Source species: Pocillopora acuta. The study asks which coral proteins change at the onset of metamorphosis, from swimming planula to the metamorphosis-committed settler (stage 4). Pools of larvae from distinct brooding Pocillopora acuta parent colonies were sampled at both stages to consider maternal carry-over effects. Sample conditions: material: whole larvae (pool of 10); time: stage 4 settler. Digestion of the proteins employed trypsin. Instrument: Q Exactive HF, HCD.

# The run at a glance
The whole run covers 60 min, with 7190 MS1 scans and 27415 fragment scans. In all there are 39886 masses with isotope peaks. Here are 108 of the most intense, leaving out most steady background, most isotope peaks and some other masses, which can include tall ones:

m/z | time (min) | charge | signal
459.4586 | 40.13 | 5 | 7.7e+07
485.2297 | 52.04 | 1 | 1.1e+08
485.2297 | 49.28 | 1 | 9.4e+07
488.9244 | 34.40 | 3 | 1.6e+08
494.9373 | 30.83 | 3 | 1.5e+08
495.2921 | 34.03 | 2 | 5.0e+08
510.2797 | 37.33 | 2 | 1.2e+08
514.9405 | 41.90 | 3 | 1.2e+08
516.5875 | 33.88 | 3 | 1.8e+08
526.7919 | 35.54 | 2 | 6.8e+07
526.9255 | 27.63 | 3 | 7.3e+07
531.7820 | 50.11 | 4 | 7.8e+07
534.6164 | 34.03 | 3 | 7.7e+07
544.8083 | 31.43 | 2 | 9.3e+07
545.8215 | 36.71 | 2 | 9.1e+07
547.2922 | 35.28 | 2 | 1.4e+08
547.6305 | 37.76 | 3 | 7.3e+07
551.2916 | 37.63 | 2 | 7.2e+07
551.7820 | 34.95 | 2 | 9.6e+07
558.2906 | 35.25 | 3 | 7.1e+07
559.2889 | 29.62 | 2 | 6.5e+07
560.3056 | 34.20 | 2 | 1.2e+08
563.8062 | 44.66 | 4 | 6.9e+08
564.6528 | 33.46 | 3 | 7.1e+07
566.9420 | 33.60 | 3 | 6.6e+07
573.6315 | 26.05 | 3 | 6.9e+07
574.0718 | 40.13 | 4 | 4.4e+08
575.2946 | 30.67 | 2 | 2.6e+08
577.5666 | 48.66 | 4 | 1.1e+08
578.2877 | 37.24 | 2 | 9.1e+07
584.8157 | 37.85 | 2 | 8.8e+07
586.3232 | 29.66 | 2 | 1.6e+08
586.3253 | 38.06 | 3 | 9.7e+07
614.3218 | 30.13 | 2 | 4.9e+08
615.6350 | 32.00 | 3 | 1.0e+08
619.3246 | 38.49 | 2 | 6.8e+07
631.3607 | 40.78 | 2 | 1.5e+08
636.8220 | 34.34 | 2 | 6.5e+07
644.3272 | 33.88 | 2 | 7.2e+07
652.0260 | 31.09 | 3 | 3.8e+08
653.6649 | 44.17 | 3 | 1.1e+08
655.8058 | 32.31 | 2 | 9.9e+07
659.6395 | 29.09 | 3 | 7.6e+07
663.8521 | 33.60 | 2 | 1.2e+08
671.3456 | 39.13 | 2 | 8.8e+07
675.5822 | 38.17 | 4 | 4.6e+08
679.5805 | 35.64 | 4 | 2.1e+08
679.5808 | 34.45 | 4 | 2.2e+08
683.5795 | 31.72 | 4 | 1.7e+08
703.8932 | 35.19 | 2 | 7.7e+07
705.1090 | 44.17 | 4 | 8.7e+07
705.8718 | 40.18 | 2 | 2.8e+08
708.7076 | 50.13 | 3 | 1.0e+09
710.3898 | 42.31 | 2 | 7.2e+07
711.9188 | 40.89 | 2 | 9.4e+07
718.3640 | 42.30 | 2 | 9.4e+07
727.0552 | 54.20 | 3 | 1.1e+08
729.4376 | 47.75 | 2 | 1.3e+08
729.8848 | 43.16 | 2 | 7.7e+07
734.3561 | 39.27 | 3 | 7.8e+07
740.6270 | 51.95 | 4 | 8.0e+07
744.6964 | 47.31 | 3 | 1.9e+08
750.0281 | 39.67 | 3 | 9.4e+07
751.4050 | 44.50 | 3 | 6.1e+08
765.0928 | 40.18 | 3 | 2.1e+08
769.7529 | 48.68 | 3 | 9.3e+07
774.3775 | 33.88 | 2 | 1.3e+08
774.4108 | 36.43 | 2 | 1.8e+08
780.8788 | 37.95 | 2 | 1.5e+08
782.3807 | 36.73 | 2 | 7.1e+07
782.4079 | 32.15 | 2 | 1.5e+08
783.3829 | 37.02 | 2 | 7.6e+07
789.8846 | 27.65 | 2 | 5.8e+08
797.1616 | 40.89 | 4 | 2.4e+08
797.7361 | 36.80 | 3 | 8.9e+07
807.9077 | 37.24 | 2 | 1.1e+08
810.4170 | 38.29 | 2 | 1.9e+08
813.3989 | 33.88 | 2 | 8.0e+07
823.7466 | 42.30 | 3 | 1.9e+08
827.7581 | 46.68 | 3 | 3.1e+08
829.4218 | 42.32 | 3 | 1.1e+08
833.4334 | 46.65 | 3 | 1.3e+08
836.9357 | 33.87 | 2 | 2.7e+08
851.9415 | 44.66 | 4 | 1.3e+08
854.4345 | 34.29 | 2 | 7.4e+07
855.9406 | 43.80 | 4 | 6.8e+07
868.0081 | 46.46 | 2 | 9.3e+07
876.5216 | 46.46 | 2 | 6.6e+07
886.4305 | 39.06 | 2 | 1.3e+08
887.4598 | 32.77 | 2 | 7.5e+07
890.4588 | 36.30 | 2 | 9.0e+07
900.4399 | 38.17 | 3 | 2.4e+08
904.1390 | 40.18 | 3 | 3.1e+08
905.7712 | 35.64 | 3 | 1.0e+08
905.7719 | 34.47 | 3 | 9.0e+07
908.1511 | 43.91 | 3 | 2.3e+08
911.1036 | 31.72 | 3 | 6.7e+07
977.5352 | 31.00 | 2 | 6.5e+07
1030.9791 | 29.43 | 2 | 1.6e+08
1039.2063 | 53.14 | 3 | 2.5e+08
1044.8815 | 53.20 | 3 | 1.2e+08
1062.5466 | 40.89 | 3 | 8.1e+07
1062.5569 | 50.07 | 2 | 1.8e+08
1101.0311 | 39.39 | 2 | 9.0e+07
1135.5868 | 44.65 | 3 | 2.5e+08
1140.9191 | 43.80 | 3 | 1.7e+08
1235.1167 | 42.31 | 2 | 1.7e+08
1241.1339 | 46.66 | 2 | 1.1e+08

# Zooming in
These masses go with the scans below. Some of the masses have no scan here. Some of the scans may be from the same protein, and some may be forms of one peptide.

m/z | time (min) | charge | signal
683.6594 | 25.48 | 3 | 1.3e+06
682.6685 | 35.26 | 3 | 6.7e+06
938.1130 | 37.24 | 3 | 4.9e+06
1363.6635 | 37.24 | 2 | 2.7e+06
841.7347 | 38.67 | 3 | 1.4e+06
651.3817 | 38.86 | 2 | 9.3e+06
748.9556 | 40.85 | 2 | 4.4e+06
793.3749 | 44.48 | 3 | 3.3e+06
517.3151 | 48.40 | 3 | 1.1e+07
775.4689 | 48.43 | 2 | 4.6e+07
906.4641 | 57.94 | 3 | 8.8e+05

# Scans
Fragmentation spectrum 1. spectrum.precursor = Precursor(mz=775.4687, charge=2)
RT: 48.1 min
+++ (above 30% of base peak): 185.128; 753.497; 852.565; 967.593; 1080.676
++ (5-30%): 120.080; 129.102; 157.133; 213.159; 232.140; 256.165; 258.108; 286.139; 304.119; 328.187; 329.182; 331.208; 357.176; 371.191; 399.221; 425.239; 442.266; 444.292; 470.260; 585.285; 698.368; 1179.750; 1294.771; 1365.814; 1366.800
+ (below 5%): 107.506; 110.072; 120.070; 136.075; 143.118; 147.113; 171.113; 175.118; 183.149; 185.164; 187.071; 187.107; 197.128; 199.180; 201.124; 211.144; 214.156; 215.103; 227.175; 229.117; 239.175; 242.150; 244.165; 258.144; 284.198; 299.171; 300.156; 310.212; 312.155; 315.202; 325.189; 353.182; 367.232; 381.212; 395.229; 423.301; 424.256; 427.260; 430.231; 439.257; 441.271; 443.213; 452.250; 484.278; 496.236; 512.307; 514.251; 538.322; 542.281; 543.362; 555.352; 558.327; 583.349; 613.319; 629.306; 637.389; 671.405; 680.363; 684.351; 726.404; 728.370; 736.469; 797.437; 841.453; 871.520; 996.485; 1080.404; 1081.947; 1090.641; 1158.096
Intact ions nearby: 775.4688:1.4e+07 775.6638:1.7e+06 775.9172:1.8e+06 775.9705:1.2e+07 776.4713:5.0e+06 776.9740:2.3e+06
Best match: LAADVLDVPIVIVGR [near certain, 99%]
Source protein: isocitrate lyase (PMEA_00025214, A0AAU9XKU0, Pocillopora meandrina)
Assigned peaks: 175.118 [y1], 232.140 [y2], 331.208 [y3], 444.292 [y4], 543.362 [y5], 753.497 [y7], 852.565 [y8], 967.593 [y9], 1080.676 [y10], 1179.750 [y11], 1294.771 [y12], 1365.814 [y13], 185.128 [b2], 256.165 [b3], 371.191 [b4], 470.260 [b5], 583.349 [b6], 698.368 [b7], 797.437 [b8], 736.469 [y7-17], 353.182 [b4-18], 452.250 [b5-18], 680.363 [b7-18], 157.133 [a2], 442.266 [a5], 555.352 [a6], 183.149 [int. PI-28], 185.164 [int. VL-28], 187.071 [int. AD], 187.107 [int. DV-28], 197.128 [int. VP], 201.124 [int. LD-28], 211.144 [int. PI], 213.159 [int. VL], 215.103 [int. DV], 229.117 [int. LD], 258.108 [int. AAD], 286.139 [int. ADV], 310.212 [int. VPI], 312.155 [int. DVP], 328.187 [int. DVL], 357.176 [int. AADV], 399.221 [int. ADVL], 425.239 [int. LDVP], 443.213 [int. DVLD]

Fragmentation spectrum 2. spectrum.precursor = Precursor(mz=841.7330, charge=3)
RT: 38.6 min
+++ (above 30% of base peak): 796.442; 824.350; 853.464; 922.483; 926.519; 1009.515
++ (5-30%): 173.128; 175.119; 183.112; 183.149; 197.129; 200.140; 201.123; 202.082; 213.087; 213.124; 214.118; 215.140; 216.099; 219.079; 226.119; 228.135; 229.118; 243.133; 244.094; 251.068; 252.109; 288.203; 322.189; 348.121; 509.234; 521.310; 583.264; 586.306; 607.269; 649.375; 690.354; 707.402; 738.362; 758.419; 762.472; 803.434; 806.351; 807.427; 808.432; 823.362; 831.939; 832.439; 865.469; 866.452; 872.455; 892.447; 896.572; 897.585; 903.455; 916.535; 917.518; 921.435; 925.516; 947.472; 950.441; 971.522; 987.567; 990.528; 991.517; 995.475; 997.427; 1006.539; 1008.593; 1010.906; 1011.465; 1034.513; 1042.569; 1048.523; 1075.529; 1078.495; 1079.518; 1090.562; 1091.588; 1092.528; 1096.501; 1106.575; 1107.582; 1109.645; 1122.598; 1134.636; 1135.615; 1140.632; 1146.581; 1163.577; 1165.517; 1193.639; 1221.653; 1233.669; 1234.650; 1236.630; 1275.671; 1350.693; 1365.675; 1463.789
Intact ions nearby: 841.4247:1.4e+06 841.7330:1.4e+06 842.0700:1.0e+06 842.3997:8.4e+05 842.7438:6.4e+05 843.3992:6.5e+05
Best match: EVGTGYFDQVSM(ox)AISGGTSSTTALK [very likely, 90%]
Source protein: isocitrate lyase (PMEA_00025214, A0AAU9XKU0, Pocillopora meandrina)
Assigned peaks: 707.402 [y7], 808.432 [y8], 865.469 [y9], 922.483 [y10], 1009.515 [y11], 1122.598 [y12], 1193.639 [y13], 229.118 [b2], 607.269 [b6], 997.427 [b9], 1096.501 [b10], 991.517 [y11-18], 950.441 [y19-17^2], 1078.495 [b10-18], 1165.517 [b11-18], 201.123 [a2], 202.082 [int. SGG], 216.099 [int. GTG]

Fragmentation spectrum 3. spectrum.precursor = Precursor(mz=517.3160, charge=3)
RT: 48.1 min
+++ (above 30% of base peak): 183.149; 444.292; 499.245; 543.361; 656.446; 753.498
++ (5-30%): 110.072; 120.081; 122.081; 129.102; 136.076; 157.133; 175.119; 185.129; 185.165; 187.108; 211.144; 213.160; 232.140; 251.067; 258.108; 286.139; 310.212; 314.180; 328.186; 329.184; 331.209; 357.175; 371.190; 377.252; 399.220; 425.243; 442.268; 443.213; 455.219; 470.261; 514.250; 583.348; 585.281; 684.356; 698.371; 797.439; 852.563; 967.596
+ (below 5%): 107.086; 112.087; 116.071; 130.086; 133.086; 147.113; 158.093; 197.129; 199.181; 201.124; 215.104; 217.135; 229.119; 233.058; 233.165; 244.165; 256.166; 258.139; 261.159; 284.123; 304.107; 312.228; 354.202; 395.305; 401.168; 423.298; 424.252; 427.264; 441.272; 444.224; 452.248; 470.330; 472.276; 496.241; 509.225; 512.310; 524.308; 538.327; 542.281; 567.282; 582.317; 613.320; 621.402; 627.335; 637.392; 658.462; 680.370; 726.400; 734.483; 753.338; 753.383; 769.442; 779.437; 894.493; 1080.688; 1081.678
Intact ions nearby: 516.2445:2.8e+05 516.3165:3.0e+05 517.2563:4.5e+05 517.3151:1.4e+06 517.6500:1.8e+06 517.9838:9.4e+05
The same neutral mass as scan 1, in a different charge state and at about the same time. Recurring here: that scan's y2, y3, y4, y5, y7, y8, y9 and y10.
Best match: LAADVLDVPIVIVGR [near certain, 99%]
Source protein: isocitrate lyase (PMEA_00025214, A0AAU9XKU0, Pocillopora meandrina)
Assigned peaks: 175.119 [y1], 232.140 [y2], 331.209 [y3], 444.292 [y4], 543.361 [y5], 656.446 [y6], 753.498 [y7], 377.252 [y7^2], 852.563 [y8], 967.596 [y9], 1080.688 [y10], 185.129 [b2], 256.166 [b3], 371.190 [b4], 470.261 [b5], 583.348 [b6], 698.371 [b7], 797.439 [b8], 894.493 [b9], 158.093 [y1-17], 314.180 [y3-17], 427.264 [y4-17], 452.248 [b5-18], 779.437 [b8-18], 157.133 [a2], 442.268 [a5], 769.442 [a8], 183.149 [int. PI-28], 185.165 [int. VL-28], 187.108 [int. DV-28], 197.129 [int. VP], 201.124 [int. LD-28], 211.144 [int. PI], 213.160 [int. VL], 215.104 [int. DV], 229.119 [int. LD], 258.108 [int. AAD], 286.139 [int. ADV], 310.212 [int. VPI], 312.228 [int. VIV], 328.186 [int. DVL], 357.175 [int. AADV], 423.298 [int. PIVI], 443.213 [int. DVLD], 112.087 [immonium R-17]

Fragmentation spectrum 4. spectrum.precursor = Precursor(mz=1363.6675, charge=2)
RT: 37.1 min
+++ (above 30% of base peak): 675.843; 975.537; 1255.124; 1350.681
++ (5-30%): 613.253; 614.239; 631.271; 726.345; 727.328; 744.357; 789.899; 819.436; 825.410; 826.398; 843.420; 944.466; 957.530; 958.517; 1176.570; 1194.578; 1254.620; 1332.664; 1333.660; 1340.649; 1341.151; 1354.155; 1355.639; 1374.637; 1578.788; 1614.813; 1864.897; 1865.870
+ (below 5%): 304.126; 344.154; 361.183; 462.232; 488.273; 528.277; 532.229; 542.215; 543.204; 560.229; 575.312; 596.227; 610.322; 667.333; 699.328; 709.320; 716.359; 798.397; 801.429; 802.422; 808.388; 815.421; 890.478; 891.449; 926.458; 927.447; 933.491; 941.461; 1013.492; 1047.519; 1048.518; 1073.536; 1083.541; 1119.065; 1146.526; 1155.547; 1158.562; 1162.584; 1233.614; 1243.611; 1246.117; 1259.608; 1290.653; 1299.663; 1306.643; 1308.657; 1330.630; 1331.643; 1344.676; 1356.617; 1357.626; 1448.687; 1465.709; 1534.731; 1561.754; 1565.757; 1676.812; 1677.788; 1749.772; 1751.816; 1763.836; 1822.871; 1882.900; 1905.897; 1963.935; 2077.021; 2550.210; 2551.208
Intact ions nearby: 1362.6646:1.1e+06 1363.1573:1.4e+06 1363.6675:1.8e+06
Best match: TDANSAALVTSDIDPYDRPFLTGER with an M+2 precursor [near certain, 99%]
Source protein: isocitrate lyase (PMEA_00025214, A0AAU9XKU0, Pocillopora meandrina)
Assigned peaks: 361.183 [y3], 462.232 [y4], 575.312 [y5], 819.436 [y7], 975.537 [y8], 1350.681 [y11], 1465.709 [y12], 1578.788 [y13], 789.899 [y13^2], 941.461 [y16^2], 1047.519 [y18^2], 1254.620 [y23^2], 560.229 [b6], 631.271 [b7], 744.357 [b8], 843.420 [b9], 944.466 [b10], 1146.526 [b12], 1259.608 [b13], 1374.637 [b14], 1749.772 [b17], 1905.897 [b18], 2550.210 [b24], 344.154 [y3-17], 801.429 [y7-18], 957.530 [y8-18], 958.517 [y8-17], 1073.536 [y9-17], 1332.664 [y11-18], 1333.660 [y11-17], 1448.687 [y12-17], 1561.754 [y13-17], 1763.836 [y15-17], 1963.935 [y17-17], 2077.021 [y18-17], 1246.117 [y23-17^2], 542.215 [b6-18], 543.204 [b6-17], 613.253 [b7-18], 614.239 [b7-17], 726.345 [b8-18], 727.328 [b8-17], 825.410 [b9-18], 826.398 [b9-17], 926.458 [b10-18], 927.447 [b10-17], 1013.492 [b11-18], 1356.617 [b14-18], 1357.626 [b14-17], 716.359 [a8], 815.421 [a9], 1354.155 [precursor-17^2], 1255.124 [y23^2 M+1], 2551.208 [b24 M+1]

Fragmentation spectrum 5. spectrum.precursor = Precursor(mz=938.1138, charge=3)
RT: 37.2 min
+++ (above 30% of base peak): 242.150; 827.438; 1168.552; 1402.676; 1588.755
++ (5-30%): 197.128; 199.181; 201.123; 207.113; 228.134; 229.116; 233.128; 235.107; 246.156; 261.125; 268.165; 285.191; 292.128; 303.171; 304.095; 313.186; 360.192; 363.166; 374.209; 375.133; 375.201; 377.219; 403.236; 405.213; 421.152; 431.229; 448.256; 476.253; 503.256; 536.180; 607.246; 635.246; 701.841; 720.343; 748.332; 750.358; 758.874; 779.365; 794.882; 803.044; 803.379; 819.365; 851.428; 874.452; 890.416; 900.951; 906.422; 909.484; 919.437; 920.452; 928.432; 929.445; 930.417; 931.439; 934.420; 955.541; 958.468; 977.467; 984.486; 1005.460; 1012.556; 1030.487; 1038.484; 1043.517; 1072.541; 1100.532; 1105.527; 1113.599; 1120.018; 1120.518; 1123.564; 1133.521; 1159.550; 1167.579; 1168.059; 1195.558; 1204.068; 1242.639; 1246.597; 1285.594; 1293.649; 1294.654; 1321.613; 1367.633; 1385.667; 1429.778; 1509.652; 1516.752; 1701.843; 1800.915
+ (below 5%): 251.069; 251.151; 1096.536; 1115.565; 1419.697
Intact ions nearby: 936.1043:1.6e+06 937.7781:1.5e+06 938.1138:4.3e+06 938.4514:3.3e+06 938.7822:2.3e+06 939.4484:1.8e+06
Best match: GLAYAPYC(cam)DVLWC(cam)ETGKPNLQEAR with an M+1 precursor [near certain, 99%]
Source protein: isocitrate lyase (PMEA_00025214, A0AAU9XKU0, Pocillopora meandrina)
Assigned peaks: 246.156 [y2], 375.201 [y3], 503.256 [y4], 827.438 [y7], 955.541 [y8], 1012.556 [y9], 1113.599 [y10], 1242.639 [y11], 1402.676 [y12], 701.841 [y12^2], 1588.755 [y13], 794.882 [y13^2], 1701.843 [y14], 851.428 [y14^2], 1800.915 [y15], 900.951 [y15^2], 958.468 [y16^2], 1038.484 [y17^2], 1120.018 [y18^2], 1168.552 [y19^2], 1204.068 [y20^2], 1285.594 [y21^2], 242.150 [b3], 405.213 [b4], 476.253 [b5], 1385.667 [y12-17], 1159.550 [y19-18^2], 1195.558 [y20-17^2], 377.219 [a4], 448.256 [a5], 207.113 [int. AY-28], 228.134 [int. NL], 233.128 [int. PY-28], 235.107 [int. AY], 261.125 [int. PY], 375.133 [int. C(cam)DV], 421.152 [int. PYC(cam)], 536.180 [int. PYC(cam)D], 635.246 [int. PYC(cam)DV], 748.332 [int. PYC(cam)DVL], 1120.518 [y18^2 M+1]

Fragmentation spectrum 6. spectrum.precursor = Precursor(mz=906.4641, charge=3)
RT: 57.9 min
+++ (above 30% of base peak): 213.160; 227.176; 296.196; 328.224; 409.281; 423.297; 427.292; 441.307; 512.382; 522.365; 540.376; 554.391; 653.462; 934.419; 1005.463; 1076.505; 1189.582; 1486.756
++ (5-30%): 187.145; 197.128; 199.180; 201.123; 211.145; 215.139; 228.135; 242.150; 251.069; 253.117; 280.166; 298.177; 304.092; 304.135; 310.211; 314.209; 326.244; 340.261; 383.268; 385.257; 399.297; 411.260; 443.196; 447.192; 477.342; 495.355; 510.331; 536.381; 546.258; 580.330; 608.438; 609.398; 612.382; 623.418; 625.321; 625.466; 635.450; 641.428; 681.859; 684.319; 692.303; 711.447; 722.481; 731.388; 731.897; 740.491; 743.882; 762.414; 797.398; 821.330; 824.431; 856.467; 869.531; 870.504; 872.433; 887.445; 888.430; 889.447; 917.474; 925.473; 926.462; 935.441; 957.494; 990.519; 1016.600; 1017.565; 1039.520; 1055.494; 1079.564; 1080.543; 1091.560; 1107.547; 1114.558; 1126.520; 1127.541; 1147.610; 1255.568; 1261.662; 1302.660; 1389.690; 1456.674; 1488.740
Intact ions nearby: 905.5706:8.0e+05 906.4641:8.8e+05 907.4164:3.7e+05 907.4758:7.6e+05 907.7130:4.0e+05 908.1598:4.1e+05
Best match: GM(ox)ELVSPEDLINAANMFSAVNIPLR [likely, 70%] / another sequence or form [long shot, 30%]
Source protein: Vacuolar protein-sorting-associated protein 36 (pdam_00008236, A0A3M6UTY7, Pocillopora damicornis), if the peptide is right
Assigned peaks: 385.257 [y3], 612.382 [y5], 711.447 [y6], 869.531 [y8], 1016.600 [y9], 1147.610 [y10], 1261.662 [y11], 887.445 [y24^3], 447.192 [b4], 546.258 [b5], 1456.674 [b14], 298.177 [y5-17^2]

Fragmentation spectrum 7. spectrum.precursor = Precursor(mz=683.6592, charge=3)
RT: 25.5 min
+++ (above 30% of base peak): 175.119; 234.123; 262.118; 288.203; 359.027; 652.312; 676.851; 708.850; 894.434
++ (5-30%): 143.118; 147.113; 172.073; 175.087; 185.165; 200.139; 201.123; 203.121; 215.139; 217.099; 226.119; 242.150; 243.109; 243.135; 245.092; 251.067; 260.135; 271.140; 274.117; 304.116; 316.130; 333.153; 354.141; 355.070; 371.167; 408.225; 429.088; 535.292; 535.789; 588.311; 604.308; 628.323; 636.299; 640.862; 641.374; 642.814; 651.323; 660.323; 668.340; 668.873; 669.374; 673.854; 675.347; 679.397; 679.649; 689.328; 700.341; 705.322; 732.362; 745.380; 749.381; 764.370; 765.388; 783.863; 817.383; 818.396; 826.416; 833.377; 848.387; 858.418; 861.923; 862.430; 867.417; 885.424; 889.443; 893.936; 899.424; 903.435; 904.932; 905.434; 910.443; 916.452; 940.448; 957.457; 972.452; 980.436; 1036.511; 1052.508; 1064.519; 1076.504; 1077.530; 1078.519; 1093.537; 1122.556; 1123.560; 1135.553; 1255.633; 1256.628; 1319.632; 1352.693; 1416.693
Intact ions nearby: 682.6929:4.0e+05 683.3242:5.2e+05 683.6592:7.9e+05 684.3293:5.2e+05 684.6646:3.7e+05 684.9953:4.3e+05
Best match: not identified

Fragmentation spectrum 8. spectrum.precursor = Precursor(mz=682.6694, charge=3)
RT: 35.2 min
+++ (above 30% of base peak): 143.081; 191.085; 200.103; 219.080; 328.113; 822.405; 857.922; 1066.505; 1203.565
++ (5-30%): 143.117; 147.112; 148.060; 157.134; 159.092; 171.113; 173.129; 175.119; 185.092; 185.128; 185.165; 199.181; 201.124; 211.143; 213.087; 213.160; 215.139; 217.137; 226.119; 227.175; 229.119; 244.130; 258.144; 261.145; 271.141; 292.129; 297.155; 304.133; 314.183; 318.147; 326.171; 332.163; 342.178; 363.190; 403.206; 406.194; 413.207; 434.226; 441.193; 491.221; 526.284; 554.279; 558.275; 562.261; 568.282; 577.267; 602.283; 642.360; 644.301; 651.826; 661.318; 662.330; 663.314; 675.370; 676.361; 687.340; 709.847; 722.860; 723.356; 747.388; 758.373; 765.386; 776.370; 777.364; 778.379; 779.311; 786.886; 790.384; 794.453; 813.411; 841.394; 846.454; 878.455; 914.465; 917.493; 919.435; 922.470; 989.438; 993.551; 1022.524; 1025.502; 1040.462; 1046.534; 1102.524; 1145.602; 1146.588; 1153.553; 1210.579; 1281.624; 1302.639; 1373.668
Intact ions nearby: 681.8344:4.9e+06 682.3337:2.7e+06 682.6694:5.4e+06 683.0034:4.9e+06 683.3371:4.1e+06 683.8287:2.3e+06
Best match: SMIAAGAAAVHFEDQLASEK [near certain, 99%]
Source protein: isocitrate lyase (PMEA_00025214, A0AAU9XKU0, Pocillopora meandrina)
Assigned peaks: 147.112 [y1], 363.190 [y3], 434.226 [y4], 675.370 [y6], 790.384 [y7], 919.435 [y8], 1066.505 [y9], 1203.565 [y10], 602.283 [y10^2], 1302.639 [y11], 651.826 [y11^2], 1373.668 [y12], 687.340 [y12^2], 722.860 [y13^2], 758.373 [y14^2], 786.886 [y15^2], 822.405 [y16^2], 857.922 [y17^2], 914.465 [y18^2], 219.080 [b2], 332.163 [b3], 403.206 [b4], 258.144 [y2-18], 778.379 [y15-17^2], 813.411 [y16-18^2], 191.085 [a2], 143.081 [int. AA], 143.117 [int. AV-28], 157.134 [int. IA-28], 171.113 [int. AV], 185.128 [int. IA], 200.103 [int. AAG], 271.141 [int. AAGA], 723.356 [y13^2 M+1]

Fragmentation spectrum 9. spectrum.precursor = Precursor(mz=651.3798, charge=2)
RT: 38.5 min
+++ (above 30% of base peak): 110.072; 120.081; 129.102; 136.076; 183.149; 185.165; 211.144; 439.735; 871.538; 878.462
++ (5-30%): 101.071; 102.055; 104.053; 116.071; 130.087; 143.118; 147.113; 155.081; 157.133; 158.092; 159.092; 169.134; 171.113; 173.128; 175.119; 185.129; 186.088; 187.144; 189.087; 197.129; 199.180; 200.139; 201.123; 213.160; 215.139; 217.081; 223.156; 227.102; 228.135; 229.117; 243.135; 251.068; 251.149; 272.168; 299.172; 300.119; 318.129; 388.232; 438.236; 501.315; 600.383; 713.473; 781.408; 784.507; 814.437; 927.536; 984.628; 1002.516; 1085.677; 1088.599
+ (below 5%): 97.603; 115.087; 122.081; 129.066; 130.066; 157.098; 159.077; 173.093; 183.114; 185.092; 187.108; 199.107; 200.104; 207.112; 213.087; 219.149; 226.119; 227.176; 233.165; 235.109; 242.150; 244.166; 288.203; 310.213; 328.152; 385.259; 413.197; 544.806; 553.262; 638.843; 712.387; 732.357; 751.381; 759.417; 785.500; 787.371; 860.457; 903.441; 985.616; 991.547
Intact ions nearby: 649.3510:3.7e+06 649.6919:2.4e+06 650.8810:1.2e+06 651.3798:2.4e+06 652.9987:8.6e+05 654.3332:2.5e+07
Best match: ESTIVLSNGLLR [long shot, 30%] / another sequence or form [likely, 70%]
Source protein: C2 domain-containing protein (pdam_00016509, A0A3M6UI54, Pocillopora damicornis), if the peptide is right
Assigned peaks: 175.119 [y1], 288.203 [y2], 871.538 [y8], 984.628 [y9], 1085.677 [y10], 217.081 [b2], 318.129 [b3], 158.092 [y1-17], 300.119 [b3-18], 413.197 [b4-18], 712.387 [b7-18], 102.055 [a1], 189.087 [a2]

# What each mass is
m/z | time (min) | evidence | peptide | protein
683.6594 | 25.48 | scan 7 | unassigned | -
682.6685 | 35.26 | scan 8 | SMIAAGAAAVHFEDQLASEK | isocitrate lyase (A0AAU9XKU0)
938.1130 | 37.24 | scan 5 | GLAYAPYC(cam)DVLWC(cam)ETGKPNLQEAR with an M+1 precursor | isocitrate lyase (A0AAU9XKU0)
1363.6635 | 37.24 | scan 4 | TDANSAALVTSDIDPYDRPFLTGER with an M+2 precursor | isocitrate lyase (A0AAU9XKU0)
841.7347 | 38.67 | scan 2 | EVGTGYFDQVSM(ox)AISGGTSSTTALK | isocitrate lyase (A0AAU9XKU0)
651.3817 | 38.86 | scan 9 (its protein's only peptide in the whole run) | ESTIVLSNGLLR (only a guess) | C2 domain-containing protein (A0A3M6UI54), if the peptide is right (rests on one peptide)
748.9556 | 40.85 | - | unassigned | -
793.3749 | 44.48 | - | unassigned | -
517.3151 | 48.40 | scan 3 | LAADVLDVPIVIVGR | isocitrate lyase (A0AAU9XKU0)
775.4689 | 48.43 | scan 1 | LAADVLDVPIVIVGR | isocitrate lyase (A0AAU9XKU0)
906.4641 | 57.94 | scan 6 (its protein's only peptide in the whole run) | GM(ox)ELVSPEDLINAANMFSAVNIPLR (uncertain) | Vacuolar protein-sorting-associated protein 36 (A0A3M6UTY7), if the peptide is right (rests on one peptide)

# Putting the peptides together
- Scans 1, 2, 3, 4, 5 and 8: 5 peptides of isocitrate lyase (PMEA_00025214, A0AAU9XKU0, Pocillopora meandrina). These scans cover residues 157-176, 201-240, 259-282 and 383-407 of its 426 residues.